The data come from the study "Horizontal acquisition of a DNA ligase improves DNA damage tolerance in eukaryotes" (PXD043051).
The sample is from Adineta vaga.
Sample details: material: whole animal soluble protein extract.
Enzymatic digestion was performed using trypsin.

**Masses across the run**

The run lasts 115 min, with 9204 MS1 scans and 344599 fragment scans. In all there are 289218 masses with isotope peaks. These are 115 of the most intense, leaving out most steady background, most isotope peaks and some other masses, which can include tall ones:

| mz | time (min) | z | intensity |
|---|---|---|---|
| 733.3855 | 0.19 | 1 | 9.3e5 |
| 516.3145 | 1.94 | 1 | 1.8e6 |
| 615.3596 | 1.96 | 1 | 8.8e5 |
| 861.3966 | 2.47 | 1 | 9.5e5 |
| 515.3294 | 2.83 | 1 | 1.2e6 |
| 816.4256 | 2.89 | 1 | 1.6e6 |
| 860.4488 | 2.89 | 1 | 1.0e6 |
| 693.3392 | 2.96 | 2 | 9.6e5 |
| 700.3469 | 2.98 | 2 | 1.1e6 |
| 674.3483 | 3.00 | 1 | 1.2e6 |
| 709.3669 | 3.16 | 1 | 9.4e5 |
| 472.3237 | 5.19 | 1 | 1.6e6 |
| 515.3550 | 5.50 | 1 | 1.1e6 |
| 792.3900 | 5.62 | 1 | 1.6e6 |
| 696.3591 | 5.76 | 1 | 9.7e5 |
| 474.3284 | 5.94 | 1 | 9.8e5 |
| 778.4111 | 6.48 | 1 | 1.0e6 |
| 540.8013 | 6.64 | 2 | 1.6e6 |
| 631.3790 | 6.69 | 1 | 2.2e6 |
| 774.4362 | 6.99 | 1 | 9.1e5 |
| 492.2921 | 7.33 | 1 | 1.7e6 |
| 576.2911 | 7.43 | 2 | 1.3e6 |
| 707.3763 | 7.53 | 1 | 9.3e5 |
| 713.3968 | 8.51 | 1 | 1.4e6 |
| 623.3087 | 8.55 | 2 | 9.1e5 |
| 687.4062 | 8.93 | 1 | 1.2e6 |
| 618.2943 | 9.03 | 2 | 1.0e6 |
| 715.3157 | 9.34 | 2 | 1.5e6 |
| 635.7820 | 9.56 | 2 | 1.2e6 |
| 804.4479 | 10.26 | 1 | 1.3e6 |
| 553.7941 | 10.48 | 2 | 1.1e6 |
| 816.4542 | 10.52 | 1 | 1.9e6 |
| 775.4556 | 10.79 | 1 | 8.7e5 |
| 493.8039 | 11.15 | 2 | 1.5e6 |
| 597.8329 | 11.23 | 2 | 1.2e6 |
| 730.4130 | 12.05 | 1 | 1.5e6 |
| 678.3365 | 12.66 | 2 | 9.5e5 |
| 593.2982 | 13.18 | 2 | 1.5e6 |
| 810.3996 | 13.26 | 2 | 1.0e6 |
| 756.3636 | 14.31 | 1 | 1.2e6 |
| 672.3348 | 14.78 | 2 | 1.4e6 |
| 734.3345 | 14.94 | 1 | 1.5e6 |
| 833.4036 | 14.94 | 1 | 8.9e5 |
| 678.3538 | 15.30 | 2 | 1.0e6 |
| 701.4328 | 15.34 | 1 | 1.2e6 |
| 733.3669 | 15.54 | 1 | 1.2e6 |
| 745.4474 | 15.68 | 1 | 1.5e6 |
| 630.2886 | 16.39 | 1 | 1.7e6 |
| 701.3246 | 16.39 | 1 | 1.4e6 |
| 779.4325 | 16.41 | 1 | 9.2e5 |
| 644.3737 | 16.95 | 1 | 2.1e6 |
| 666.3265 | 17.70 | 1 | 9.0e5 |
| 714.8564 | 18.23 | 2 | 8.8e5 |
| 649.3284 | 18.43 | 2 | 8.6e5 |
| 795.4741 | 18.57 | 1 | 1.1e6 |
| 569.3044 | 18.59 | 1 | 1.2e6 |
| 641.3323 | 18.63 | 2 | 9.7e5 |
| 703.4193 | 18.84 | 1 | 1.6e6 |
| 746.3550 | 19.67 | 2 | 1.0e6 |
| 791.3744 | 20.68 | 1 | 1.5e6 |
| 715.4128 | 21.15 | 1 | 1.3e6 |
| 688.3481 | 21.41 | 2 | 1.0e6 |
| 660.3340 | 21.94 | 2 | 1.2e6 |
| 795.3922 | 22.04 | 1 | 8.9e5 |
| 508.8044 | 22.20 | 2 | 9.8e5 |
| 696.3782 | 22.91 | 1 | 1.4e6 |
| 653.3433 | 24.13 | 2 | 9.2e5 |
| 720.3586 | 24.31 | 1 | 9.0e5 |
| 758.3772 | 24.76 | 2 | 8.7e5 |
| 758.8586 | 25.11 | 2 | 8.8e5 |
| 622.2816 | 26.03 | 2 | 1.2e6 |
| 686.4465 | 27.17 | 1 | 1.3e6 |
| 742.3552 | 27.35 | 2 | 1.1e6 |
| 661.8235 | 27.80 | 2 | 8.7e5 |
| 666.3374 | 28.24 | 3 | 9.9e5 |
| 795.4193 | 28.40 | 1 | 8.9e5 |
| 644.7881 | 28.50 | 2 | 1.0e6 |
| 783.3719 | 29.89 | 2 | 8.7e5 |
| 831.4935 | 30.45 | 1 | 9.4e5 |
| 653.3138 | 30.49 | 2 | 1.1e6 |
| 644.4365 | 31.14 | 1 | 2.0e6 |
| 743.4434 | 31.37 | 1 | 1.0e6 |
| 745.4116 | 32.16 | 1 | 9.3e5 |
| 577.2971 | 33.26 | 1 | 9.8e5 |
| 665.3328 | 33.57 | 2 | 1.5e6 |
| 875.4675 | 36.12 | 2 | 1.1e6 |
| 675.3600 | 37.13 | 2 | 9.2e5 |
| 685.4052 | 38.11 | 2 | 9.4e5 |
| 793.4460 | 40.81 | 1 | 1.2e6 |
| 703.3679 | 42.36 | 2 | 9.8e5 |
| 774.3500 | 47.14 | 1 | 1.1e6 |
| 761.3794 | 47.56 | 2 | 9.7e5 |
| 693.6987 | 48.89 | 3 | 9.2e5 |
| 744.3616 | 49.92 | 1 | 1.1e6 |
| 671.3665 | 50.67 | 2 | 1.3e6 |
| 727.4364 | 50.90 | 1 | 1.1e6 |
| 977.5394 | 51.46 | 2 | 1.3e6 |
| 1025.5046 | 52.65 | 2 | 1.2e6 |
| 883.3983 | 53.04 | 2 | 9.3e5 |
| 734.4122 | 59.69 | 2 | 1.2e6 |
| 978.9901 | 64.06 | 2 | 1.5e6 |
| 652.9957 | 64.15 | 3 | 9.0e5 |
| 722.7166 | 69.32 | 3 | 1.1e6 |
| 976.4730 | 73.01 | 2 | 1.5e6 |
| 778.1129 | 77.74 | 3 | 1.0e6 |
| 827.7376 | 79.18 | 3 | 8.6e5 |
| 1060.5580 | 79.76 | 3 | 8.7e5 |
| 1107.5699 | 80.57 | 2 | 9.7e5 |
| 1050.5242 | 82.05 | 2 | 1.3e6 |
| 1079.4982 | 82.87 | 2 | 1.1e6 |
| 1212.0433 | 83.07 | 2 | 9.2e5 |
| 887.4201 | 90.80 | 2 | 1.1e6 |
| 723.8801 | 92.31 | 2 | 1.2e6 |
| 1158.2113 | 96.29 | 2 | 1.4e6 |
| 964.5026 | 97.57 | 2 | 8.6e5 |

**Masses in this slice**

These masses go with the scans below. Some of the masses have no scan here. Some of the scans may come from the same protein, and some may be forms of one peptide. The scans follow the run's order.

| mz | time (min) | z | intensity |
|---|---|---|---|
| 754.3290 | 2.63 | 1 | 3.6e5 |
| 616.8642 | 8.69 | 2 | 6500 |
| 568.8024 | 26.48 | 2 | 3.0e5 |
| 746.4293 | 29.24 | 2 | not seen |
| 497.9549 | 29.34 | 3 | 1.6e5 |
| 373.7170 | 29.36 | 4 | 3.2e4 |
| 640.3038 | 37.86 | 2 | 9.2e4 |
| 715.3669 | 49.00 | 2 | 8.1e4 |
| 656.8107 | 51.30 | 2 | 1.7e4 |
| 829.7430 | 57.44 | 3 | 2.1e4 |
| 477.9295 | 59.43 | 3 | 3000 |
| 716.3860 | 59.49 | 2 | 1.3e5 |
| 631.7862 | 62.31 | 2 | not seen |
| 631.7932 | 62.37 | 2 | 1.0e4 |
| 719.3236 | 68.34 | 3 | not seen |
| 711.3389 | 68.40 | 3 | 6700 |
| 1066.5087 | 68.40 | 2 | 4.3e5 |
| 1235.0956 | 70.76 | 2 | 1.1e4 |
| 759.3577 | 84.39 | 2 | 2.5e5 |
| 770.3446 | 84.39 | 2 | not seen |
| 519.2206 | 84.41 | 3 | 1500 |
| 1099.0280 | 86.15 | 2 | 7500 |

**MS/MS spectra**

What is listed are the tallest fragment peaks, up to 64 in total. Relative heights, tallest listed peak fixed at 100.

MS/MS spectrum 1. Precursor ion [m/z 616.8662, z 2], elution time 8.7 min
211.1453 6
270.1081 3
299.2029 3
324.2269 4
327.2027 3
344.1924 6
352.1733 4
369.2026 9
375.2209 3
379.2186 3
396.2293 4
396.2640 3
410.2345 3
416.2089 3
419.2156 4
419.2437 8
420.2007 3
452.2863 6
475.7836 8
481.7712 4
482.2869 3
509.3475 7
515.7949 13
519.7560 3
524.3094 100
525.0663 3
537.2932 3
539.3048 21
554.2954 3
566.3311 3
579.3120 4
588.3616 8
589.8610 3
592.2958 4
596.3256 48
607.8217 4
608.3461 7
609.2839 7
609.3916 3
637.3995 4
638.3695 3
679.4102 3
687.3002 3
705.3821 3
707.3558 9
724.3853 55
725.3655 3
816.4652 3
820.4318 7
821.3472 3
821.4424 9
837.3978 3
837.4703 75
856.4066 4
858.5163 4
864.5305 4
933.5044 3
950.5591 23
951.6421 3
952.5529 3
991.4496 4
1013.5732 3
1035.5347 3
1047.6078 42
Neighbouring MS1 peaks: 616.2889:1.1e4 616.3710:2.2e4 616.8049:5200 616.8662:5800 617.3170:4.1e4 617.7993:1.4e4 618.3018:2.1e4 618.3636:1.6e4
Peaks accounted for: 524.3094 = y10 2+, 837.4703 = y8, 724.3853 = y7, 596.3256 = y6, 1047.6078 = y10, 950.5591 = y9, 539.3048 = y5, 515.7949 = y10-NH3 2+, 707.3558 = y7-NH3, 369.2026 = y3, 588.3616 = y11 2+, 419.2437 = y8 2+, 475.7836 = y9 2+, 820.4318 = y8-NH3, 608.3461 = precursor-NH3 2+, 509.3475 = b5, 211.1453 = int(PI), 452.2863 = int(PILQ), 637.3995 = b6, 864.5305 = b9, 352.1733 = y3-NH3, 579.3120 = y6-NH3, 566.3311 = int(PILQGG), 396.2640 = b4, 482.2869 = y4
Candidates, best first:
1. GKPILQGGIHGR: secure, 99%
From: a variant or close relative of glutamate dehydrogenase [NAD(P)(+)] (EDS130_LOCUS8213, A0A813XEH8, Adineta ricciae)

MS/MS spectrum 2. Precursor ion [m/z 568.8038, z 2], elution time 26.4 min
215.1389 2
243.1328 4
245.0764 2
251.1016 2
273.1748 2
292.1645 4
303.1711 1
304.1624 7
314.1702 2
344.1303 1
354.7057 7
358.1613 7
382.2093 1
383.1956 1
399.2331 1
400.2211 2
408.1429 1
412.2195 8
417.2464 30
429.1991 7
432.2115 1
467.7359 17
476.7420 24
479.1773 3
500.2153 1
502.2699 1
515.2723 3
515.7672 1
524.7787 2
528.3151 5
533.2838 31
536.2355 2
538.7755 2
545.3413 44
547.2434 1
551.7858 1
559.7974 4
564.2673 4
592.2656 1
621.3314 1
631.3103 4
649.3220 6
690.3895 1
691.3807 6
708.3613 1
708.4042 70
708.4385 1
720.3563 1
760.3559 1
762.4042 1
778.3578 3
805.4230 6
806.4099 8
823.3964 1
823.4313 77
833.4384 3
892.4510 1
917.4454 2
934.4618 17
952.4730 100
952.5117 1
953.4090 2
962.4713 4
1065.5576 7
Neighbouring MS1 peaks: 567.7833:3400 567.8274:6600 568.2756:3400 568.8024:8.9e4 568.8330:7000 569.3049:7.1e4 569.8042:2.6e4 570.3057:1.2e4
Peaks accounted for: 952.4730 = y7, 823.4313 = y6, 708.4042 = y5, 545.3413 = y4, 533.2838 = y8 2+, 417.2464 = y3, 476.7420 = y7 2+, 467.7359 = y7-H2O 2+, 934.4618 = y7-H2O, 806.4099 = y6-NH3, 412.2195 = y6 2+, 354.7057 = y5 2+, 1065.5576 = y8, 304.1624 = y2, 358.1613 = int(LED), 429.1991 = b4, 805.4230 = y6-H2O, 691.3807 = y5-NH3, 528.3151 = y4-NH3, 559.7974 = precursor-H2O 2+, 564.2673 = a5, 292.1645 = int(YK), 243.1328 = int(LE), 833.4384 = b7, 400.2211 = y3-NH3, 314.1702 = b3, 215.1389 = int(LE-CO), 273.1748 = y4 2+, 536.2355 = int(EDYK), 245.0764 = int(ED), 592.2656 = b5, 399.2331 = y3-H2O, 720.3563 = b6, 408.1429 = int(EDY), 690.3895 = y5-H2O
Candidates, best first:
1. ALEDYKLER: secure, 99%
From: a variant or close relative of glutamate dehydrogenase [NAD(P)(+)] (EDS130_LOCUS8213, A0A813XEH8, Adineta ricciae)

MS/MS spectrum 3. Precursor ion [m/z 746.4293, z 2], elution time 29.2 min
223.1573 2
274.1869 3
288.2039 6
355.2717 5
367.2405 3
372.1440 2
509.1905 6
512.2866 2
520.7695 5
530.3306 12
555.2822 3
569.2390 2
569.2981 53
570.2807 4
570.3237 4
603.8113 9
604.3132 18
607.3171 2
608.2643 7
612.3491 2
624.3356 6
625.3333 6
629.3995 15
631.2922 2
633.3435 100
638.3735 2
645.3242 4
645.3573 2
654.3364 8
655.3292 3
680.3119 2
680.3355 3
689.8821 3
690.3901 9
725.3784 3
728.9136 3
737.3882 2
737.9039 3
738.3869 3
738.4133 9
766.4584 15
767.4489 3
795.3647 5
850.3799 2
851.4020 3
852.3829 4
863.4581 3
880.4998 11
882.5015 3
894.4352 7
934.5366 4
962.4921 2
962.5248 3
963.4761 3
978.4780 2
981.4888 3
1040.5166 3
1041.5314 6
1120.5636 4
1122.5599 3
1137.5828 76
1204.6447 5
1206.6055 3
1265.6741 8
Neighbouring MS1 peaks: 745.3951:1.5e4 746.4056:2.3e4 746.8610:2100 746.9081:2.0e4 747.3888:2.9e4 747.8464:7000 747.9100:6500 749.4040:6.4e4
Peaks accounted for: 633.3435 = y10 2+, 1137.5828 = y9, 569.2981 = y9 2+, 629.3995 = y5, 766.4584 = y6, 530.3306 = y4, 880.4998 = y7, 1265.6741 = y10, 608.2643 = int(PC[Carbamidomethyl]NHV), 509.1905 = int(PC[Carbamidomethyl]NH), 288.2039 = y2, 624.3356 = y10-H2O 2+, 1204.6447 = b10, 520.7695 = y8 2+, 355.2717 = b3, 1120.5636 = y9-NH3, 934.5366 = a8, 962.5248 = b8, 863.4581 = b7, 689.8821 = y11 2+, 612.3491 = b5
Candidates, best first:
1. IIKPC[Carbamidomethyl]NHVLEIR: secure, 99%
From: a variant or close relative of glutamate dehydrogenase [NAD(P)(+)] (EDS130_LOCUS8213, A0A813XEH8, Adineta ricciae)
Likely interfering peptide: LATPSKVDYNEVR, charge 2, m/z 746.40; its peaks: 274.1869 = y2, 680.3355 = y5, 795.3647 = y6, 894.4352 = y7, 1206.6055 = y10

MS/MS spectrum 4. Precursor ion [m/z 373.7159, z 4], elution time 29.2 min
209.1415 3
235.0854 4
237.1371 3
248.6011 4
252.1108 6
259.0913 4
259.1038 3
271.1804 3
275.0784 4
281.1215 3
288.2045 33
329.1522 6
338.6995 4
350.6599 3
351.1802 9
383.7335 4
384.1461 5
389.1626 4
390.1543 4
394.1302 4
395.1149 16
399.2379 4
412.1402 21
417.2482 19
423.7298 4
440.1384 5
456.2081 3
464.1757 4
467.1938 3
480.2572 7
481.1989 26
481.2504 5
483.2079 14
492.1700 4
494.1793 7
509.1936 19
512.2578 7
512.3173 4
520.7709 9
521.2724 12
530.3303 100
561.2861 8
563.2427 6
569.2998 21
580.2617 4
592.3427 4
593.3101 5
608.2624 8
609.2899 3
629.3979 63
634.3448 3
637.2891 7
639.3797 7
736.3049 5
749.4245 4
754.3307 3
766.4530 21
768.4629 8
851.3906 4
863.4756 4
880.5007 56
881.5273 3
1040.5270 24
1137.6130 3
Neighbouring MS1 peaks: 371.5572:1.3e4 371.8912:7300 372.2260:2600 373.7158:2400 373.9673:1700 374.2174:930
Same neutral mass as scan 3, at another charge and at about the same time. Shared peaks include scan 3's y2, y4, y5, y6, y7, y8 2+ and y9 2+.
Peaks accounted for: 530.3303 = y4, 629.3979 = y5, 880.5007 = y7, 288.2045 = y2, 1040.5270 = y8, 766.4530 = y6, 412.1402 = int(C[Carbamidomethyl]NH), 569.2998 = y9 2+, 509.1936 = int(PC[Carbamidomethyl]NH), 417.2482 = y3, 520.7709 = y8 2+, 351.1802 = int(NHV), 608.2624 = int(PC[Carbamidomethyl]NHV), 512.2578 = y8-NH3 2+, 252.1108 = int(NH), 863.4756 = y7-NH3, 749.4245 = y6-NH3, 512.3173 = y4-H2O, 399.2379 = y3-H2O, 383.7335 = y6 2+, 209.1415 = int(HV-CO), 271.1804 = y2-NH3, 237.1371 = int(HV)
Candidates, best first:
1. IIKPC[Carbamidomethyl]NHVLEIR: secure, 99%
From: a variant or close relative of glutamate dehydrogenase [NAD(P)(+)] (EDS130_LOCUS8213, A0A813XEH8, Adineta ricciae)

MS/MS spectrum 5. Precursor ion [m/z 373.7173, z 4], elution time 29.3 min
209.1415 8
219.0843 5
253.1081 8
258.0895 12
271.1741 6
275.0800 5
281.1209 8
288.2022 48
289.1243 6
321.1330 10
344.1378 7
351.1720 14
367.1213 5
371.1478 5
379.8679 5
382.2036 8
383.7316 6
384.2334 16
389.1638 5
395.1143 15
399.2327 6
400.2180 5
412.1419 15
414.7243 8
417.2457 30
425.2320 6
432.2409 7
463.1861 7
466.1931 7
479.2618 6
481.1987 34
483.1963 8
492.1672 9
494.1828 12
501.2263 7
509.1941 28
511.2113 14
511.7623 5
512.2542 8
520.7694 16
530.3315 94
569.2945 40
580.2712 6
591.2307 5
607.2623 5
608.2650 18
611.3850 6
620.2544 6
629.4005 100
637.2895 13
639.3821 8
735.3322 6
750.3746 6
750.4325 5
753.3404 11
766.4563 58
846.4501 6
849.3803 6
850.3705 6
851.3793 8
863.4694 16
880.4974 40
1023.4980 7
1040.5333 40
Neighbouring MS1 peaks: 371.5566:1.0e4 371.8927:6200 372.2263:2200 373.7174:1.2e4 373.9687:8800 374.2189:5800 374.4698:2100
Same neutral mass as scan 3, in a different charge state and at about the same time. Shared peaks include scan 3's b7, y2, y4, y5, y6, y7, y8 2+ and y9 2+.
Peaks accounted for: 629.4005 = y5, 530.3315 = y4, 766.4563 = y6, 288.2022 = y2, 569.2945 = y9 2+, 880.4974 = y7, 1040.5333 = y8, 417.2457 = y3, 509.1941 = int(PC[Carbamidomethyl]NH), 608.2650 = int(PC[Carbamidomethyl]NHV), 520.7694 = y8 2+, 863.4694 = b7, 412.1419 = int(C[Carbamidomethyl]NH), 511.2113 = int(C[Carbamidomethyl]NHV), 258.0895 = int(PC[Carbamidomethyl]), 512.2542 = y8-NH3 2+, 1023.4980 = y8-NH3, 432.2409 = y7-NH3 2+, 271.1741 = y2-NH3, 479.2618 = int(HVLE), 399.2327 = y3-H2O, 383.7316 = y6 2+, 611.3850 = y5-H2O, 511.7623 = y8-H2O 2+, 379.8679 = y9 3+, 400.2180 = y3-NH3, 275.0800 = int(C[Carbamidomethyl]N)
Candidates, best first:
1. IIKPC[Carbamidomethyl]NHVLEIR: secure, 99%
From: a variant or close relative of glutamate dehydrogenase [NAD(P)(+)] (EDS130_LOCUS8213, A0A813XEH8, Adineta ricciae)

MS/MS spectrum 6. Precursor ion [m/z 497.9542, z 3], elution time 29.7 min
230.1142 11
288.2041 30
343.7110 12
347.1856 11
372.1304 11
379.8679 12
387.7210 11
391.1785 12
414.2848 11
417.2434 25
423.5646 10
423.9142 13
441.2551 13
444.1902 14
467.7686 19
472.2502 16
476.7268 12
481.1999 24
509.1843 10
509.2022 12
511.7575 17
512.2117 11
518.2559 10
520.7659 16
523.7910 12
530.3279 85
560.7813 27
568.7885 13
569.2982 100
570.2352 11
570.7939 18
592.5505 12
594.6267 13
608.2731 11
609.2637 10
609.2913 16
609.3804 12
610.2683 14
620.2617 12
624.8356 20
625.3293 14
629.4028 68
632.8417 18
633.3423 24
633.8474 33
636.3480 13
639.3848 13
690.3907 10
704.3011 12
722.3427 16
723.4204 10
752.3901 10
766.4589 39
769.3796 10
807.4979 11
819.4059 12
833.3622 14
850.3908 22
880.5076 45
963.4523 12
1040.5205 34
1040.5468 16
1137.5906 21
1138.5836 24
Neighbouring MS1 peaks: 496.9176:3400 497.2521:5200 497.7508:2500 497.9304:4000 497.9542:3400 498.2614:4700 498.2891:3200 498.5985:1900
The same neutral mass as scan 5, at another charge and at about the same time. The peaks in common include scan 5's y4, y5, y6, y7, y8, y8 2+, y9 2+ and y9 3+.
Peaks accounted for: 569.2982 = y9 2+, 530.3279 = y4, 629.4028 = y5, 880.5076 = y7, 766.4589 = y6, 1040.5205 = y8, 633.8474 = y10 2+ isotope, 288.2041 = y2, 560.7813 = y9-NH3 2+, 417.2434 = y3, 633.3423 = y10 2+, 1137.5906 = y9, 624.8356 = y10-NH3 2+, 511.7575 = y8-H2O 2+, 520.7659 = y8 2+, 379.8679 = y9 3+
Candidates, best first:
1. IIKPC[Carbamidomethyl]NHVLEIR: secure, 99%
From: a variant or close relative of glutamate dehydrogenase [NAD(P)(+)] (EDS130_LOCUS8213, A0A813XEH8, Adineta ricciae)

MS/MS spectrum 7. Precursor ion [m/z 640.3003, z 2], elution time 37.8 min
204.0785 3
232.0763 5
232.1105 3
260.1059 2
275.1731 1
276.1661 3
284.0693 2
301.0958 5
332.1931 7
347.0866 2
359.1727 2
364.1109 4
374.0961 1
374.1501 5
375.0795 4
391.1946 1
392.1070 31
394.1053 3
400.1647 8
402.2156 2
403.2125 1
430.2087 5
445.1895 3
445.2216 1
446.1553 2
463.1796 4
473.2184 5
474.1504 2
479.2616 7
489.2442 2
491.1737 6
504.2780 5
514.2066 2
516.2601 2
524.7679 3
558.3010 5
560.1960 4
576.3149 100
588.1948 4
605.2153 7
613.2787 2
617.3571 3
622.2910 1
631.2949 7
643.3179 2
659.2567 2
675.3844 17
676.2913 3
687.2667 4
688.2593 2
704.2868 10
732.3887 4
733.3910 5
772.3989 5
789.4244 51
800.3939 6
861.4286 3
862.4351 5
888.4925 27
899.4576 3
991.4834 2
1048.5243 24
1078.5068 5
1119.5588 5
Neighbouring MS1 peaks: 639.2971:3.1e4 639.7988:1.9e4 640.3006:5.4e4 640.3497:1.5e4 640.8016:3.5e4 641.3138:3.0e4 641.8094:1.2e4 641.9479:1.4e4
Peaks accounted for: 576.3149 = y6, 789.4244 = y8, 392.1070 = b3, 888.4925 = y9, 1048.5243 = y10, 675.3844 = y7, 704.2868 = b6, 605.2153 = b5, 332.1931 = y4, 479.2616 = y5, 631.2949 = precursor-H2O 2+, 491.1737 = b4, 374.1501 = int(C[Carbamidomethyl]VN), 772.3989 = y8-NH3, 1119.5588 = y11, 430.2087 = int(PFGGA), 473.2184 = int(C[Carbamidomethyl]VNV), 232.0763 = b2, 463.1796 = a4, 588.1948 = b5-NH3, 687.2667 = b6-NH3, 364.1109 = a3, 204.0785 = a2, 232.1105 = int(C[Carbamidomethyl]V-CO), 524.7679 = y10 2+, 676.2913 = a6, 445.1895 = int(AC[Carbamidomethyl]VN), 516.2601 = y10-NH3 2+, 359.1727 = int(PFGG), 260.1059 = int(C[Carbamidomethyl]V), 275.1731 = y3, 374.0961 = b3-H2O
Candidates, best first:
1. C[Carbamidomethyl]AC[Carbamidomethyl]VNVPFGGAK: secure, 99%
From: a variant or close relative of glutamate dehydrogenase [NAD(P)(+)] (EDS130_LOCUS8213, A0A813XEH8, Adineta ricciae)

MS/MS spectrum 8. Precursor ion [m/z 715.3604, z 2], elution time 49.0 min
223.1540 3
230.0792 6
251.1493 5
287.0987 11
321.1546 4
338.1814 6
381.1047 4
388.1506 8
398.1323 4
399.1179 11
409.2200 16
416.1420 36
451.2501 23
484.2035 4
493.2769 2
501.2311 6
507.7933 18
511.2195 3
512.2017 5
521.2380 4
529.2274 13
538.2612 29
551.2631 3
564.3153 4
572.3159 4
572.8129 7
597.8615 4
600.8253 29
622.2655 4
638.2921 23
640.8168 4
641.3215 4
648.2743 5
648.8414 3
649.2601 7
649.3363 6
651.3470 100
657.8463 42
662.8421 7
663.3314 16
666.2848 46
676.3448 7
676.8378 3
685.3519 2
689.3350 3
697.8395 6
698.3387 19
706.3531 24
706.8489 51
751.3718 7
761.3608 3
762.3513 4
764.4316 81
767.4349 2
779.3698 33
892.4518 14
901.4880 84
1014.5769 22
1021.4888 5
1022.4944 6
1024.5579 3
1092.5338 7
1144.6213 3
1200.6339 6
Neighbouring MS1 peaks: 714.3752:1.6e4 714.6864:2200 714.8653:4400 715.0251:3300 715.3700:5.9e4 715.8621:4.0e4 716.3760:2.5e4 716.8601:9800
Peaks accounted for: 651.3470 = y5, 901.4880 = y7, 764.4316 = y6, 706.8489 = precursor-NH3 2+, 666.2848 = b6, 657.8463 = y11 2+, 416.1420 = b4, 779.3698 = b7, 538.2612 = y4, 600.8253 = y10 2+, 706.3531 = precursor-H2O 2+, 638.2921 = a6, 451.2501 = y7 2+, 1014.5769 = y8, 507.7933 = y8 2+, 409.2200 = y3, 892.4518 = b8, 529.2274 = b5, 287.0987 = b3, 399.1179 = b4-NH3, 751.3718 = a7, 649.2601 = b6-NH3, 1092.5338 = b10, 338.1814 = y2, 1200.6339 = y10, 1022.4944 = b9 isotope, 501.2311 = a5, 649.3363 = y11-NH3 2+, 230.0792 = b2, 1021.4888 = b9, 251.1493 = int(LH), 512.2017 = b5-NH3, 648.2743 = b6-H2O, 572.3159 = y9 2+, 762.3513 = b7-NH3, 398.1323 = b4-H2O, 321.1546 = y2-NH3, 521.2380 = y4-NH3, 511.2195 = b5-H2O, 648.8414 = y11-H2O 2+, 761.3608 = b7-H2O, 223.1540 = int(LH-CO), 493.2769 = int(ELHI)
Candidates, best first:
1. DNGELHIIEAYR: secure, 99%
From: a variant or close relative of glutamate dehydrogenase [NAD(P)(+)] (EDS130_LOCUS8213, A0A813XEH8, Adineta ricciae)

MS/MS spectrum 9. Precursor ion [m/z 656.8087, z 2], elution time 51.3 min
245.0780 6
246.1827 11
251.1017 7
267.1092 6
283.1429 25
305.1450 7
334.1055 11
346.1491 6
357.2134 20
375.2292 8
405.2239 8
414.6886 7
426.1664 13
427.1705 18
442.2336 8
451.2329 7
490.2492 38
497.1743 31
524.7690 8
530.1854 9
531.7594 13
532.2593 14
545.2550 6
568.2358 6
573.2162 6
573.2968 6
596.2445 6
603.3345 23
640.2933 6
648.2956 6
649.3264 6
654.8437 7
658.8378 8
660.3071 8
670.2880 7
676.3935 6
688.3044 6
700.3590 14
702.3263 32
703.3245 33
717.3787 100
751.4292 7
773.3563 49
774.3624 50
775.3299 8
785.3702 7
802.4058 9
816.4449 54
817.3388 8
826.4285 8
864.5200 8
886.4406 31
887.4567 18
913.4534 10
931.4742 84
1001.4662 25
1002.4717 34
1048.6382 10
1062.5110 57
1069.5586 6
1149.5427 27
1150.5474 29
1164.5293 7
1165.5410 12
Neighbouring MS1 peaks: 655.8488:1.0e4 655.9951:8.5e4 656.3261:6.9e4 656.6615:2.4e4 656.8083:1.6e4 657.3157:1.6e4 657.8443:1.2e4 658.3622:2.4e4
Peaks accounted for: 717.3787 = y6, 931.4742 = y8, 1062.5110 = y9, 816.4449 = y7, 490.2492 = y4, 497.1743 = b4, 1150.5474 = y10 isotope, 1149.5427 = y10, 603.3345 = y5, 357.2134 = y3-H2O, 532.2593 = y9 2+ isotope, 700.3590 = y6-NH3, 531.7594 = y9 2+, 334.1055 = int(SMD), 246.1827 = y2, 913.4534 = y8-H2O, 375.2292 = y3, 251.1017 = b2, 648.2956 = precursor-NH3 2+, 245.0780 = int(DE), 596.2445 = b5
Candidates, best first:
1. YSMDVNLDEVK: secure, 99%
From: a variant or close relative of glutamate dehydrogenase [NAD(P)(+)] (EDS130_LOCUS8213, A0A813XEH8, Adineta ricciae)
Likely interfering peptide: FYDLASNYYR, charge 2, m/z 656.31; its peaks: 426.1664 = b3, 773.3563 = y6, 886.4406 = y7, 1001.4662 = y8, 1164.5293 = y9

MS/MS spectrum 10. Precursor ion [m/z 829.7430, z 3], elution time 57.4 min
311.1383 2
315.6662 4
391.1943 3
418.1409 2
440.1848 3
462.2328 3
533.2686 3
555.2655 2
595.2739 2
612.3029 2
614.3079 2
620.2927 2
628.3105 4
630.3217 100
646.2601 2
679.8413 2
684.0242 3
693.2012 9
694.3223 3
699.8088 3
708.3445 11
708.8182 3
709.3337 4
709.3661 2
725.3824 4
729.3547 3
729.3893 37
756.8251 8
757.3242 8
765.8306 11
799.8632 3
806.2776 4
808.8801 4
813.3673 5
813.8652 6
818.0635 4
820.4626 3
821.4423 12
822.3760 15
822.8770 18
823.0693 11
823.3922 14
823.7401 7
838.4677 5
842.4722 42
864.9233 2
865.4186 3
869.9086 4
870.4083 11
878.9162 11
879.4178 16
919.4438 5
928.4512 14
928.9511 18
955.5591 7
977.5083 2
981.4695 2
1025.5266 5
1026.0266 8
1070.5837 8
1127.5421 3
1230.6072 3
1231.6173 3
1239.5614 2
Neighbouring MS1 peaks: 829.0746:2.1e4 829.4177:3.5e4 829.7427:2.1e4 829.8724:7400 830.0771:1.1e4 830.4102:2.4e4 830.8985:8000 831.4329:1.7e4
Peaks accounted for: 630.3217 = y6, 842.4722 = y8, 729.3893 = y7, 822.8770 = b13 2+, 928.9511 = b15 2+, 879.4178 = b14 2+, 823.3922 = precursor-H2O 3+, 821.4423 = b7-NH3, 870.4083 = b14-H2O 2+, 1070.5837 = y10, 757.3242 = b12-H2O 2+, 823.7401 = precursor-NH3 3+, 955.5591 = y9, 813.8652 = b13-H2O 2+, 838.4677 = b7, 315.6662 = y6 2+, 725.3824 = b6, 708.8182 = b11 2+, 1127.5421 = b9, 699.8088 = b11-H2O 2+, 533.2686 = y5, 1231.6173 = y11 isotope, 1230.6072 = y11, 820.4626 = b7-H2O, 391.1943 = y3, 462.2328 = y4, 620.2927 = b10-NH3 2+, 595.2739 = b5-NH3, 612.3029 = b5, 981.4695 = b8-NH3, 555.2655 = b9-H2O 2+, 1239.5614 = b10-NH3
Candidates, best first:
1. QPKEELLC[Carbamidomethyl]EEC[Carbamidomethyl]DILVPAASER with an M+1 precursor: secure, 99%
From: a variant or close relative of glutamate dehydrogenase [NAD(P)(+)] (EDS130_LOCUS8213, A0A813XEH8, Adineta ricciae)

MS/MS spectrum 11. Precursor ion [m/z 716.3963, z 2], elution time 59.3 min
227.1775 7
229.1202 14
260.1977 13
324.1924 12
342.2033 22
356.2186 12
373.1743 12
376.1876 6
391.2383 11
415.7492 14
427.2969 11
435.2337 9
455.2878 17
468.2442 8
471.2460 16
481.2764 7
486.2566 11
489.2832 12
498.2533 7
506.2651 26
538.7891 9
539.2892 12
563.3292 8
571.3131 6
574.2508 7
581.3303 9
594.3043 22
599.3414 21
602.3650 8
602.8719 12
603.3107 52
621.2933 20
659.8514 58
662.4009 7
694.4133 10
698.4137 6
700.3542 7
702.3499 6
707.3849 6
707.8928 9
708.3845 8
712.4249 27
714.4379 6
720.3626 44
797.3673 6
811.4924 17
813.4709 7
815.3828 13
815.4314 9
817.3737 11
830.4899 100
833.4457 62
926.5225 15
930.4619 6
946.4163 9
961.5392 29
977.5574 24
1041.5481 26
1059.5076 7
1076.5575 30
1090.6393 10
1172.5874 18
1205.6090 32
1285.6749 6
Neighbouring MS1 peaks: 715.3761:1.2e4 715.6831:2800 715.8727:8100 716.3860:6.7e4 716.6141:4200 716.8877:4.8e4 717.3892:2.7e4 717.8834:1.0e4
Peaks accounted for: 833.4457 = y7, 659.8514 = y11 2+, 603.3107 = y10 2+, 720.3626 = y6, 1205.6090 = y10, 961.5392 = y8, 712.4249 = b6, 506.2651 = y4, 1041.5481 = b9, 594.3043 = y10-H2O 2+, 599.3414 = b5, 621.2933 = y5, 1172.5874 = b10, 811.4924 = b7, 471.2460 = b4, 926.5225 = b8, 260.1977 = y2, 356.2186 = b3, 373.1743 = int(EDK), 486.2566 = int(LEDK), 391.2383 = y3, 694.4133 = b6-H2O, 815.4314 = y7-H2O, 707.8928 = precursor-H2O 2+ isotope, 581.3303 = b5-H2O, 538.7891 = y9 2+, 227.1775 = b2, 481.2764 = y8 2+, 702.3499 = y6-H2O, 1285.6749 = b11, 707.3849 = precursor-H2O 2+
Candidates, best first:
1. ILEDKLVDDMIK: secure, 99%
From: a variant or close relative of glutamate dehydrogenase [NAD(P)(+)] (EDS130_LOCUS8213, A0A813XEH8, Adineta ricciae)

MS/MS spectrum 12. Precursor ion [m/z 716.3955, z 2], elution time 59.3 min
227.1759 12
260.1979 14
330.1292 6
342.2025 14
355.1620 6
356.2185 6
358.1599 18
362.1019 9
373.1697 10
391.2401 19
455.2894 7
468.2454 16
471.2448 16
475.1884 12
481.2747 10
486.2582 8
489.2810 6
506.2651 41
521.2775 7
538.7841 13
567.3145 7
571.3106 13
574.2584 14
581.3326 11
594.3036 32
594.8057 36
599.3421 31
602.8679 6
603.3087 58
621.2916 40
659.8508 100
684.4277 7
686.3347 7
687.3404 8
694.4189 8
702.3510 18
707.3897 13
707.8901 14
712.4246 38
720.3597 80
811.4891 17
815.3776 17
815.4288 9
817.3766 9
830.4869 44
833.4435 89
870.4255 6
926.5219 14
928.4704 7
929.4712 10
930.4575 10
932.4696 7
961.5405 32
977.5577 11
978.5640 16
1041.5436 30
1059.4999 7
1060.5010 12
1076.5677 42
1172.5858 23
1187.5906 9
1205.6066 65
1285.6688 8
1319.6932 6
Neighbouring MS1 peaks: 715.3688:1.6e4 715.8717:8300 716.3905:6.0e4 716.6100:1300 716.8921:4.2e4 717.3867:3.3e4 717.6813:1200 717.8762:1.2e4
The same precursor as scan 11 and at about the same time. The peaks in common include that scan's y6, y7, y8, y8 2+, y9 2+, y10, y10 2+ and y11 2+.
Peaks accounted for: 659.8508 = y11 2+, 833.4435 = y7, 720.3597 = y6, 1205.6066 = y10, 603.3087 = y10 2+, 1076.5677 = y9, 506.2651 = y4, 621.2916 = y5, 712.4246 = b6, 594.8057 = y10-H2O 2+ isotope, 961.5405 = y8, 594.3036 = y10-H2O 2+, 599.3421 = b5, 1041.5436 = b9, 1172.5858 = b10, 391.2401 = y3, 702.3510 = y6-H2O, 358.1599 = int(LED), 811.4891 = b7, 471.2448 = b4, 926.5219 = b8, 707.8901 = precursor-H2O 2+ isotope, 260.1979 = y2, 707.3897 = precursor-H2O 2+, 538.7841 = y9 2+, 227.1759 = b2, 475.1884 = int(DDMI), 581.3326 = b5-H2O, 373.1697 = int(EDK), 481.2747 = y8 2+, 1187.5906 = y10-H2O, 815.4288 = y7-H2O, 362.1019 = int(DDM), 486.2582 = int(LEDK), 1285.6688 = b11, 694.4189 = b6-H2O, 684.4277 = a6, 521.2775 = b9 2+, 330.1292 = int(VDD), 355.1620 = int(EDK-H2O), 356.2185 = b3
Candidates, best first:
1. ILEDKLVDDMIK: secure, 99%
From: a variant or close relative of glutamate dehydrogenase [NAD(P)(+)] (EDS130_LOCUS8213, A0A813XEH8, Adineta ricciae)

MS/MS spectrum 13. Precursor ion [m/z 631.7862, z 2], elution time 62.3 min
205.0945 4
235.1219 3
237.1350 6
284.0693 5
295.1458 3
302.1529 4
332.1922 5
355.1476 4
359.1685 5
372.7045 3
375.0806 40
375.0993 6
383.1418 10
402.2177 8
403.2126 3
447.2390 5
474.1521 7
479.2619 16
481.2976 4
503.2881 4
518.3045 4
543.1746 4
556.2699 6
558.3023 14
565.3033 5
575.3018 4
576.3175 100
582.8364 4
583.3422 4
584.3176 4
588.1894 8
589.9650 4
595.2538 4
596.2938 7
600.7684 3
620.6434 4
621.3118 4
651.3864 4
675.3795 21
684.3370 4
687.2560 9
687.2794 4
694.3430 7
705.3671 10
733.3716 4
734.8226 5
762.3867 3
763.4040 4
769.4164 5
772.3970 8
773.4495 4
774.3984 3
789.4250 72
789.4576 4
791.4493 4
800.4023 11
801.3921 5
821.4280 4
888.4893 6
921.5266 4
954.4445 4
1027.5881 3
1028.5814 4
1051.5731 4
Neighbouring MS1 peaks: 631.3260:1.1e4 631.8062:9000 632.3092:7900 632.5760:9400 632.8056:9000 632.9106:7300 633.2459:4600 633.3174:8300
Relative to scan 7, the neutral mass is about 17.03 Da lighter. Shared peaks include scan 7's y4, y5, y6, y7, y8 and y9. Moved by the same mass: that scan's b3 to 375.0806, b4 to 474.1521, b5 to 588.1894, b6 to 687.2560.
Peaks accounted for: 576.3175 = y6, 789.4250 = y8, 375.0806 = b3, 675.3795 = y7, 479.2619 = y5, 687.2560 = b6, 772.3970 = y8-NH3, 588.1894 = b5, 474.1521 = b4, 888.4893 = y9, 332.1922 = y4, 359.1685 = int(PFGG)
Candidates, best first:
1. C[Pyro-carbamidomethyl]AC[Carbamidomethyl]VNVPFGGAK: favoured, 75%
2. anything else: outside chance, 25%
From: a variant or close relative of glutamate dehydrogenase [NAD(P)(+)] (EDS130_LOCUS8213, A0A813XEH8, Adineta ricciae), if the peptide is right

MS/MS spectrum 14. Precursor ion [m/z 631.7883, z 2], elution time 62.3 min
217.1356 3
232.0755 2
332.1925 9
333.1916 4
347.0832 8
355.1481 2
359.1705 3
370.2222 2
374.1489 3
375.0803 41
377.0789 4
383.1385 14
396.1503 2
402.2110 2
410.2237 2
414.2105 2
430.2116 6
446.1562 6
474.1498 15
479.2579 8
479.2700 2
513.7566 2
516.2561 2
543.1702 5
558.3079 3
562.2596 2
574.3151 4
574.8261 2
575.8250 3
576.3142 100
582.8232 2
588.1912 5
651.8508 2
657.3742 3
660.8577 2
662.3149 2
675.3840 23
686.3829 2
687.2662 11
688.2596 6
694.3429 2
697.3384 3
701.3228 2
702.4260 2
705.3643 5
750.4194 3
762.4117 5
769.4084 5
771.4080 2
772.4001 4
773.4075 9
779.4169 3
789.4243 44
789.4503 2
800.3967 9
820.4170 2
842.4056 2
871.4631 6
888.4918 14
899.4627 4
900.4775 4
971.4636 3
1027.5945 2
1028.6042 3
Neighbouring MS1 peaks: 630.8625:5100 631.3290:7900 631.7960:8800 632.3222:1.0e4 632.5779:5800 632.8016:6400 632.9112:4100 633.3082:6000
Against scan 7, this peptide measures about 17.02 Da lighter. Shared peaks include scan 7's y4, y5, y6, y7, y8 and y9. Shifted by that mass: that scan's b3 to 375.0803, b4 to 474.1498, b5 to 588.1912, b6 to 687.2662.
Peaks accounted for: 576.3142 = y6, 789.4243 = y8, 375.0803 = b3, 675.3840 = y7, 474.1498 = b4, 888.4918 = y9, 687.2662 = b6, 332.1925 = y4, 347.0832 = a3, 479.2579 = y5, 430.2116 = int(PFGGA), 446.1562 = a4, 871.4631 = y9-NH3, 588.1912 = b5, 772.4001 = y8-NH3, 359.1705 = int(PFGG), 374.1489 = int(C[Carbamidomethyl]VN), 232.0755 = int(AC[Carbamidomethyl]), 516.2561 = y10-NH3 2+
Candidates, best first:
1. C[Pyro-carbamidomethyl]AC[Carbamidomethyl]VNVPFGGAK: favoured, 75%
2. anything else: outside chance, 25%
From: a variant or close relative of glutamate dehydrogenase [NAD(P)(+)] (EDS130_LOCUS8213, A0A813XEH8, Adineta ricciae), if the peptide is right

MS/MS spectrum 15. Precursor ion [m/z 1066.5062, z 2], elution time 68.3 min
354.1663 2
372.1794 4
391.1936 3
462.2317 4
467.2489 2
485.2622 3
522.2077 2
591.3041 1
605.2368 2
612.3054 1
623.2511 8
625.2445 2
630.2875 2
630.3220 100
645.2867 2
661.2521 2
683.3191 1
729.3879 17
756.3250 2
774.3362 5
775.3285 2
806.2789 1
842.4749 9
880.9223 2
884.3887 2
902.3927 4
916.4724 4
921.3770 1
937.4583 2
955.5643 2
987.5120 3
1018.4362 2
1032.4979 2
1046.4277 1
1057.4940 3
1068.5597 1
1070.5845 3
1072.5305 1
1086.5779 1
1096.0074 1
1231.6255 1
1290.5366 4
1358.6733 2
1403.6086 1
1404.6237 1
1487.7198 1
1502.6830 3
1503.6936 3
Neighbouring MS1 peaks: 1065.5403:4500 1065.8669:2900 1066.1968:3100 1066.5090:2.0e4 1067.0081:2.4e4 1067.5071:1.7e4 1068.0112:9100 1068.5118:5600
Peaks accounted for: 630.3220 = y6, 729.3879 = y7, 842.4749 = y8, 774.3362 = b6, 462.2317 = y4, 372.1794 = b3, 1290.5366 = b10, 902.3927 = b7, 1503.6936 = b12 isotope, 391.1936 = y3, 1502.6830 = b12, 1057.4940 = precursor-H2O 2+, 1070.5845 = y10, 485.2622 = b4, 1358.6733 = y12, 937.4583 = y16 2+, 467.2489 = b4-H2O, 645.2867 = b5, 955.5643 = y9, 880.9223 = y15 2+, 354.1663 = b3-H2O, 756.3250 = b6-H2O, 884.3887 = b7-H2O, 612.3054 = y6-H2O, 1487.7198 = y13, 1404.6237 = b11 isotope, 1403.6086 = b11
Candidates, best first:
1. EELLC[Carbamidomethyl]EQC[Carbamidomethyl]DILVPAASER: secure, 99%
From: a variant or close relative of glutamate dehydrogenase [NAD(P)(+)] (EDS130_LOCUS8213, A0A813XEH8, Adineta ricciae)

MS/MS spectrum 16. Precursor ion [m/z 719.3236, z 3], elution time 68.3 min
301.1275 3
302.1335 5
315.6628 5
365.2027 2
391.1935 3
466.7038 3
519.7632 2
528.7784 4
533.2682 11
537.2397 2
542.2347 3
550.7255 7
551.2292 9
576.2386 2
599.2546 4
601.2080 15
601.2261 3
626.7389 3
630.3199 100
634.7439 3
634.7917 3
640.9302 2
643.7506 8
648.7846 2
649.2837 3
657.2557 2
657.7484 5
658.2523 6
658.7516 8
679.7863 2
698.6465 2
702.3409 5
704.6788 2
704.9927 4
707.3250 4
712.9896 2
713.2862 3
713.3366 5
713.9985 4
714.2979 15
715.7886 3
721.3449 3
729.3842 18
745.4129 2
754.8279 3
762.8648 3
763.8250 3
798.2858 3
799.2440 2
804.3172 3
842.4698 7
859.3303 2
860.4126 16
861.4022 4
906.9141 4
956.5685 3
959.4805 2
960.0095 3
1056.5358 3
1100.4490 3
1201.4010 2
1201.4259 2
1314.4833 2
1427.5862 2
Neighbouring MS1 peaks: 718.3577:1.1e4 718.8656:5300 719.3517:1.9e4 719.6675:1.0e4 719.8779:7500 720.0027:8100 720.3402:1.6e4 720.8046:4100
Peaks accounted for: 630.3199 = y6, 729.3842 = y7, 533.2682 = y5, 842.4698 = y8, 315.6628 = y6 2+, 798.2858 = b6, 391.1935 = y3, 1201.4010 = b9, 1314.4833 = b10, 365.2027 = y7 2+, 1427.5862 = b11
Candidates, best first:
1. EELLC[Carbamidomethyl]EQC[Carbamidomethyl]DILVPAASER, carrying an aluminium ion in place of three protons (+23.958 Da) at an undetermined site: uncertain, 40%
2. anything else: uncertain, 60%
From: a variant or close relative of glutamate dehydrogenase [NAD(P)(+)] (EDS130_LOCUS8213, A0A813XEH8, Adineta ricciae), if the peptide is right

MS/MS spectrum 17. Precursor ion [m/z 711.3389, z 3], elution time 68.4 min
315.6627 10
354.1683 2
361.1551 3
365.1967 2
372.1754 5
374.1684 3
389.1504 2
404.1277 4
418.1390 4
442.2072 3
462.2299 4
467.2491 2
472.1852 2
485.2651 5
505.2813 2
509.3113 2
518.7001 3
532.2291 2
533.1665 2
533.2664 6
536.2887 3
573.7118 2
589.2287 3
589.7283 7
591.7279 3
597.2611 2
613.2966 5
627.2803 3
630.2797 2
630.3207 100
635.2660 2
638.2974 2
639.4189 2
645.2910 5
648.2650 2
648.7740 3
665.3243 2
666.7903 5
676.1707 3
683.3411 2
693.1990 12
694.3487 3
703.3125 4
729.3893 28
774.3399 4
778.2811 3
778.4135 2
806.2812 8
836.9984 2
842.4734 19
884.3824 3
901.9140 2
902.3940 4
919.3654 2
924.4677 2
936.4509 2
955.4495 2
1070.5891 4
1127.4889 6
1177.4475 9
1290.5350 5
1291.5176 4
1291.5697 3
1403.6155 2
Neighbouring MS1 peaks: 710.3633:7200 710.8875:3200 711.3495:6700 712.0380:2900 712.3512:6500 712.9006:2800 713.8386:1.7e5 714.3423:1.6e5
Same neutral mass as scan 15, in a different charge state and at about the same time. Recurring here: that scan's b7, b10, b11, y4, y6, y7, y8 and y10.
Peaks accounted for: 630.3207 = y6, 729.3893 = y7, 842.4734 = y8, 315.6627 = y6 2+, 1177.4475 = b9, 533.2664 = y5, 613.2966 = y6-NH3, 1290.5350 = b10, 485.2651 = b4, 645.2910 = b5, 372.1754 = b3, 418.1390 = int(C[Carbamidomethyl]EQ), 774.3399 = b6, 462.2299 = y4, 902.3940 = b7, 1070.5891 = y10, 627.2803 = b5-H2O, 884.3824 = b7-H2O, 374.1684 = y3-NH3, 533.1665 = int(EQC[Carbamidomethyl]D), 467.2491 = b4-H2O, 354.1683 = b3-H2O, 389.1504 = int(C[Carbamidomethyl]DI), 365.1967 = y7 2+, 1403.6155 = b11
Candidates, best first:
1. EELLC[Carbamidomethyl]EQC[Carbamidomethyl]DILVPAASER: secure, 99%
From: a variant or close relative of glutamate dehydrogenase [NAD(P)(+)] (EDS130_LOCUS8213, A0A813XEH8, Adineta ricciae)

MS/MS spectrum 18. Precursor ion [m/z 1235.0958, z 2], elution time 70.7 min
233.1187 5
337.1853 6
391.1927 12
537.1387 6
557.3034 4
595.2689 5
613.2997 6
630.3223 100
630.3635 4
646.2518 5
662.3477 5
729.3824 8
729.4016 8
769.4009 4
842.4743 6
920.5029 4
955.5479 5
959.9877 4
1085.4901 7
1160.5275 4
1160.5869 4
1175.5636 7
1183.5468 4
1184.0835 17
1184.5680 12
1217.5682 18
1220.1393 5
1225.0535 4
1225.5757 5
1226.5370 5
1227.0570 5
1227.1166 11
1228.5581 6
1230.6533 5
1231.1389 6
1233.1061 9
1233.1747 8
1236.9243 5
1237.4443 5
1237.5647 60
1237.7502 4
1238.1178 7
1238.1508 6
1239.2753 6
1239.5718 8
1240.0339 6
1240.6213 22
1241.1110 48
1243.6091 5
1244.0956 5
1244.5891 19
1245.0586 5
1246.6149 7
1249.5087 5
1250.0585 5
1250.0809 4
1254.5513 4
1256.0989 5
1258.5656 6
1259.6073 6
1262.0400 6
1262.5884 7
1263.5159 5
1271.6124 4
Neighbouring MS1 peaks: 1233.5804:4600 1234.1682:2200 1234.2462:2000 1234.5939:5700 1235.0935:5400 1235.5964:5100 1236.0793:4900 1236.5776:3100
Peaks accounted for: 630.3223 = y6, 391.1927 = y3, 1239.5718 = b10, 729.3824 = y7, 613.2997 = y6-NH3, 842.4743 = y8, 337.1853 = b3, 595.2689 = b5, 955.5479 = y9
Candidates, best first:
1. [Gln->pyro-Glu]-QPKEELLC[Carbamidomethyl]EEC[Carbamidomethyl]DILVPAASER: probable, 90%
From: a variant or close relative of glutamate dehydrogenase [NAD(P)(+)] (EDS130_LOCUS8213, A0A813XEH8, Adineta ricciae)

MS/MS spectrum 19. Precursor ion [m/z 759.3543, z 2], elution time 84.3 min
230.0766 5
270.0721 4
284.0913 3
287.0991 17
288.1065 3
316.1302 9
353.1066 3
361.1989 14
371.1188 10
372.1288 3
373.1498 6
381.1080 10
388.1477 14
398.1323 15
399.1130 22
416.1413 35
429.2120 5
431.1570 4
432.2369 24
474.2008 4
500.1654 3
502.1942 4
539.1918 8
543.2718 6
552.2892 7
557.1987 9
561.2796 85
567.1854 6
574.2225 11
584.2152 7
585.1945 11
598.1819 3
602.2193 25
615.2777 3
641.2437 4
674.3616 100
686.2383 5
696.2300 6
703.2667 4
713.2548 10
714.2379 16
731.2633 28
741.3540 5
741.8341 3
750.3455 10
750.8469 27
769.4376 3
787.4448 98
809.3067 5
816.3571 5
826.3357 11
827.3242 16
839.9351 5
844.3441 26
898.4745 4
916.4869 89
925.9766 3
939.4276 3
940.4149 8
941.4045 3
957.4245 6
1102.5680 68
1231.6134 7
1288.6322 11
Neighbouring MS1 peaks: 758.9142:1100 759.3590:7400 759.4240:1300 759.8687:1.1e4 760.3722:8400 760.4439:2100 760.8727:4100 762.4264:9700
Peaks accounted for: 674.3616 = y5, 787.4448 = y6, 916.4869 = y7, 561.2796 = y4, 1102.5680 = y8, 416.1413 = b4, 731.2633 = b6, 750.8469 = precursor-NH3 2+, 844.3441 = b7, 602.2193 = b5, 432.2369 = y3, 399.1130 = b4-NH3, 287.0991 = b3, 714.2379 = b6-NH3, 827.3242 = b7-NH3, 398.1323 = b4-H2O, 388.1477 = a4, 361.1989 = y2, 1288.6322 = y10, 585.1945 = b5-NH3, 826.3357 = b7-H2O, 574.2225 = a5, 750.3455 = precursor-H2O 2+, 713.2548 = b6-H2O, 316.1302 = int(EW), 940.4149 = b8-NH3, 1231.6134 = y9, 584.2152 = b5-H2O, 373.1498 = int(GEW), 957.4245 = b8, 543.2718 = y4-H2O, 429.2120 = int(WEL), 816.3571 = a7, 230.0766 = b2, 270.0721 = b3-NH3, 502.1942 = int(GEWE), 703.2667 = a6, 898.4745 = y7-H2O, 939.4276 = b8-H2O, 769.4376 = y6-H2O
Candidates, best first:
1. DNGEWELIEAWR: secure, 99%
From: a variant or close relative of glutamate dehydrogenase [NAD(P)(+)] (EDS130_LOCUS8213, A0A813XEH8, Adineta ricciae)

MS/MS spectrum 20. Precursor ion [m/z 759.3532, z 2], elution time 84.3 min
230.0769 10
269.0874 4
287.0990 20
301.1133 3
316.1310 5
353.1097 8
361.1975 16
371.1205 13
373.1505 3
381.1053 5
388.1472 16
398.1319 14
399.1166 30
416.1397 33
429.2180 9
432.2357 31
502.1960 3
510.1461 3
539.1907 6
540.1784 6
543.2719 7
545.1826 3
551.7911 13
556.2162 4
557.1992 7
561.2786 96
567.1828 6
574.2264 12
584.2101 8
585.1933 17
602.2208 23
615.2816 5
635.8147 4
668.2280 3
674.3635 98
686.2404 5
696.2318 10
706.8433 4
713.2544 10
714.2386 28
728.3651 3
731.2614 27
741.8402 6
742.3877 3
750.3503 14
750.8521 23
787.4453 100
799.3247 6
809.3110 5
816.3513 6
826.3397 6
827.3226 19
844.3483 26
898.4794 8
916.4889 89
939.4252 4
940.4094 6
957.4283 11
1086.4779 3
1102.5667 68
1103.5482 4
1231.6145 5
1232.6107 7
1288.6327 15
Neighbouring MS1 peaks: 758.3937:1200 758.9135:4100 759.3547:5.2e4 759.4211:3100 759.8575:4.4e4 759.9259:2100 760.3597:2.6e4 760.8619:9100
The same precursor as scan 19 and at about the same time. Recurring here: that scan's y3, y4, y5, y6, y7, y8, y9 and y10.
Peaks accounted for: 787.4453 = y6, 674.3635 = y5, 561.2786 = y4, 916.4889 = y7, 1102.5667 = y8, 416.1397 = b4, 432.2357 = y3, 399.1166 = b4-NH3, 714.2386 = b6-NH3, 731.2614 = b6, 844.3483 = b7, 750.8521 = precursor-H2O 2+ isotope, 602.2208 = b5, 287.0990 = b3, 827.3226 = b7-NH3, 585.1933 = b5-NH3, 361.1975 = y2, 388.1472 = a4, 1288.6327 = y10, 750.3503 = precursor-H2O 2+, 398.1319 = b4-H2O, 551.7911 = y8 2+, 574.2264 = a5, 957.4283 = b8, 230.0769 = b2, 713.2544 = b6-H2O, 898.4794 = y7-H2O, 584.2101 = b5-H2O, 1232.6107 = y9 isotope, 543.2719 = y4-H2O, 816.3513 = a7, 826.3397 = b7-H2O, 940.4094 = b8-NH3, 1231.6145 = y9, 316.1310 = int(EW), 269.0874 = b3-H2O, 939.4252 = b8-H2O, 635.8147 = y10-H2O 2+, 301.1133 = int(NGE), 373.1505 = int(GEW), 502.1960 = int(GEWE), 1086.4779 = b9
Candidates, best first:
1. DNGEWELIEAWR: secure, 99%
From: a variant or close relative of glutamate dehydrogenase [NAD(P)(+)] (EDS130_LOCUS8213, A0A813XEH8, Adineta ricciae)

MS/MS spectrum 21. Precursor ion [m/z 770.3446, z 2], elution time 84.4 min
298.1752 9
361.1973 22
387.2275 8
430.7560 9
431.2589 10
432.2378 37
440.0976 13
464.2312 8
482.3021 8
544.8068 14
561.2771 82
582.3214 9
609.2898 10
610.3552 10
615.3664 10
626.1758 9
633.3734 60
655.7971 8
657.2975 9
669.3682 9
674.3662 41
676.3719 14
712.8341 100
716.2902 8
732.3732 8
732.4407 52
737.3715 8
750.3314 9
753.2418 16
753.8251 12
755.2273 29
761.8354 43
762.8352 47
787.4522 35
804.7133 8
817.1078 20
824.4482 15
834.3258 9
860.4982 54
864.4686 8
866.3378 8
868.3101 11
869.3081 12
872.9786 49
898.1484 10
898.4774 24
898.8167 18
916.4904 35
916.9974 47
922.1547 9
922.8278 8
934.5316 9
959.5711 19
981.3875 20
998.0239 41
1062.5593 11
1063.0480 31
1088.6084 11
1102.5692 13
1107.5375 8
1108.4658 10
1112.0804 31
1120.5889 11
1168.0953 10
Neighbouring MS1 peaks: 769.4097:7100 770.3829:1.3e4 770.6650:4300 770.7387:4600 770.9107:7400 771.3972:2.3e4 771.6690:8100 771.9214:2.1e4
Relative to scan 19, this peptide measures about 21.98 Da heavier. The peaks in common include that scan's y2, y3, y4, y5, y6, y7 and y8. Moved by the same mass: scan 19's b6 to 753.2418, b7 to 866.3378.
Peaks accounted for: 561.2771 = y4, 761.8354 = precursor-NH3 2+, 674.3662 = y5, 432.2378 = y3, 916.4904 = y7, 787.4522 = y6, 898.4774 = y7-H2O, 361.1973 = y2, 753.2418 = b6, 1102.5692 = y8, 1108.4658 = b9, 866.3378 = b7
Candidates, best first:
1. DNGEWELIEAWR and a sodium ion in place of a proton (+21.982 Da), position not fixed by the fragments: probable, 90%
From: a variant or close relative of glutamate dehydrogenase [NAD(P)(+)] (EDS130_LOCUS8213, A0A813XEH8, Adineta ricciae)

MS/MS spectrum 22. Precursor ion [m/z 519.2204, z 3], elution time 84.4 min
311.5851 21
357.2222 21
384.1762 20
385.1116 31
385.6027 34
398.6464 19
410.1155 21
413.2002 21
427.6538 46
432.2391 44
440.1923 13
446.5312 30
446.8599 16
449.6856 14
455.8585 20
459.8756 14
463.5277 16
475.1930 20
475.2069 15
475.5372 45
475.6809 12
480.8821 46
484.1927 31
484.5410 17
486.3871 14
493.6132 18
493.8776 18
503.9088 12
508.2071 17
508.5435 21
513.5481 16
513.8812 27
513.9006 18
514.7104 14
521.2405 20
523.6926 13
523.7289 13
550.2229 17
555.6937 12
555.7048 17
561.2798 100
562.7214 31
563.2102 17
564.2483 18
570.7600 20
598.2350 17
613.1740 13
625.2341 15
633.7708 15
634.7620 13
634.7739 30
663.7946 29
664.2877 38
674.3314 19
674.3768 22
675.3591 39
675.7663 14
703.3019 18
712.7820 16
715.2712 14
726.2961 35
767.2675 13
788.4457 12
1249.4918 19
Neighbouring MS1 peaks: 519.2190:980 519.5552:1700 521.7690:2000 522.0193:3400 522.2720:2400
Peaks accounted for: no assignments
Candidates, best first: not identified

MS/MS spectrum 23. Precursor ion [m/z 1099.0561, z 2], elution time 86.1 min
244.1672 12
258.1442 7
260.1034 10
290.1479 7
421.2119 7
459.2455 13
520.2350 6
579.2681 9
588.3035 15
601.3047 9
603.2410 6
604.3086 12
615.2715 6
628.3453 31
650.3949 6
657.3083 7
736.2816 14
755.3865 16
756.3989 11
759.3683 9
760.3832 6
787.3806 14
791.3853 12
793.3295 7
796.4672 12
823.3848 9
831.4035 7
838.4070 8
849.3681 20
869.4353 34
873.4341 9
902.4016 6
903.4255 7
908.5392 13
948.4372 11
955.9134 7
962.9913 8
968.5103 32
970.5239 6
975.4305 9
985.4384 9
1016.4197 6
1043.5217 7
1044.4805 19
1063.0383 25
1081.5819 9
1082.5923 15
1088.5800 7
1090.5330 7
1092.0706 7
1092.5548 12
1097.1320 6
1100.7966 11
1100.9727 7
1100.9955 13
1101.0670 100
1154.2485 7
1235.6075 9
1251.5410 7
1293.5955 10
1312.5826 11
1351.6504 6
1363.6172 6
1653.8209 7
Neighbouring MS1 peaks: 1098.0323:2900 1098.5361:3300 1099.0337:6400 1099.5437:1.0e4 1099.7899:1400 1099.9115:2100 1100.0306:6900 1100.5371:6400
Peaks accounted for: 869.4353 = y8, 968.5103 = y9, 1044.4805 = b9, 755.3865 = y7, 1082.5923 = y10 isotope, 244.1672 = y2, 1081.5819 = y10, 1653.8209 = y15
Candidates, best first:
1. C[Carbamidomethyl]IGVLEWDAAIVNPEGIDPK with an M+1 precursor: probable, 90%
From: a variant or close relative of glutamate dehydrogenase [NAD(P)(+)] (EDS130_LOCUS8213, A0A813XEH8, Adineta ricciae)

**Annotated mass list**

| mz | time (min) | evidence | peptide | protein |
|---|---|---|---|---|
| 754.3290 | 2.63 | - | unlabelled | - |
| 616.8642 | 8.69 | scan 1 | GKPILQGGIHGR | a variant or close relative of glutamate dehydrogenase [NAD(P)(+)] (A0A813XEH8) |
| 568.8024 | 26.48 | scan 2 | ALEDYKLER | a variant or close relative of glutamate dehydrogenase [NAD(P)(+)] (A0A813XEH8) |
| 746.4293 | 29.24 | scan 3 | IIKPC[Carbamidomethyl]NHVLEIR | a variant or close relative of glutamate dehydrogenase [NAD(P)(+)] (A0A813XEH8) |
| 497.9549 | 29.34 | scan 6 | IIKPC[Carbamidomethyl]NHVLEIR | a variant or close relative of glutamate dehydrogenase [NAD(P)(+)] (A0A813XEH8) |
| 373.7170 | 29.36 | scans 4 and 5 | IIKPC[Carbamidomethyl]NHVLEIR | a variant or close relative of glutamate dehydrogenase [NAD(P)(+)] (A0A813XEH8) |
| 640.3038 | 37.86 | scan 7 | C[Carbamidomethyl]AC[Carbamidomethyl]VNVPFGGAK | a variant or close relative of glutamate dehydrogenase [NAD(P)(+)] (A0A813XEH8) |
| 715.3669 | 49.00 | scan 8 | DNGELHIIEAYR | a variant or close relative of glutamate dehydrogenase [NAD(P)(+)] (A0A813XEH8) |
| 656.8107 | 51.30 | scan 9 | YSMDVNLDEVK | a variant or close relative of glutamate dehydrogenase [NAD(P)(+)] (A0A813XEH8) |
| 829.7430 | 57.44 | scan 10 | QPKEELLC[Carbamidomethyl]EEC[Carbamidomethyl]DILVPAASER with an M+1 precursor | a variant or close relative of glutamate dehydrogenase [NAD(P)(+)] (A0A813XEH8) |
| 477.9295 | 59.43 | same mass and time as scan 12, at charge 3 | ILEDKLVDDMIK | a variant or close relative of glutamate dehydrogenase [NAD(P)(+)] (A0A813XEH8) |
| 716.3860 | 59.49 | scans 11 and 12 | ILEDKLVDDMIK | a variant or close relative of glutamate dehydrogenase [NAD(P)(+)] (A0A813XEH8) |
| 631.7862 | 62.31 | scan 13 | C[Pyro-carbamidomethyl]AC[Carbamidomethyl]VNVPFGGAK (uncertain) | a variant or close relative of glutamate dehydrogenase [NAD(P)(+)] (A0A813XEH8), if the peptide is right |
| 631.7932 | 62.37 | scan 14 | C[Pyro-carbamidomethyl]AC[Carbamidomethyl]VNVPFGGAK (uncertain) | a variant or close relative of glutamate dehydrogenase [NAD(P)(+)] (A0A813XEH8), if the peptide is right |
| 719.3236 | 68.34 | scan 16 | EELLC[Carbamidomethyl]EQC[Carbamidomethyl]DILVPAASER with an aluminium ion in place of three protons (+23.958 Da) (unlocalised) (only a guess) | a variant or close relative of glutamate dehydrogenase [NAD(P)(+)] (A0A813XEH8), if the peptide is right |
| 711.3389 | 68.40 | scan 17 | EELLC[Carbamidomethyl]EQC[Carbamidomethyl]DILVPAASER | a variant or close relative of glutamate dehydrogenase [NAD(P)(+)] (A0A813XEH8) |
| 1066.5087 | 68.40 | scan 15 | EELLC[Carbamidomethyl]EQC[Carbamidomethyl]DILVPAASER | a variant or close relative of glutamate dehydrogenase [NAD(P)(+)] (A0A813XEH8) |
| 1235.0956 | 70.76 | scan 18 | [Gln->pyro-Glu]-QPKEELLC[Carbamidomethyl]EEC[Carbamidomethyl]DILVPAASER | a variant or close relative of glutamate dehydrogenase [NAD(P)(+)] (A0A813XEH8) |
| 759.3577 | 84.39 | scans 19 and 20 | DNGEWELIEAWR | a variant or close relative of glutamate dehydrogenase [NAD(P)(+)] (A0A813XEH8) |
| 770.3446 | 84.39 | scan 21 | DNGEWELIEAWR with a sodium ion in place of a proton (+21.982 Da) (unlocalised) | a variant or close relative of glutamate dehydrogenase [NAD(P)(+)] (A0A813XEH8) |
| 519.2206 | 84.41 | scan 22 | unlabelled | - |
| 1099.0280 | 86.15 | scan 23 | C[Carbamidomethyl]IGVLEWDAAIVNPEGIDPK with an M+1 precursor | a variant or close relative of glutamate dehydrogenase [NAD(P)(+)] (A0A813XEH8) |

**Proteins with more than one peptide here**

- Scans 1, 2, 3, 4, 5, 6, 7, 8, 9, 10, 11, 12, 15, 17, 18, 19, 20, 21 and 23: 11 peptides of glutamate dehydrogenase [NAD(P)(+)] (EDS130_LOCUS8213, A0A813XEH8, Adineta ricciae) or of its close relatives. Scans 13, 14 and 16 may belong here too.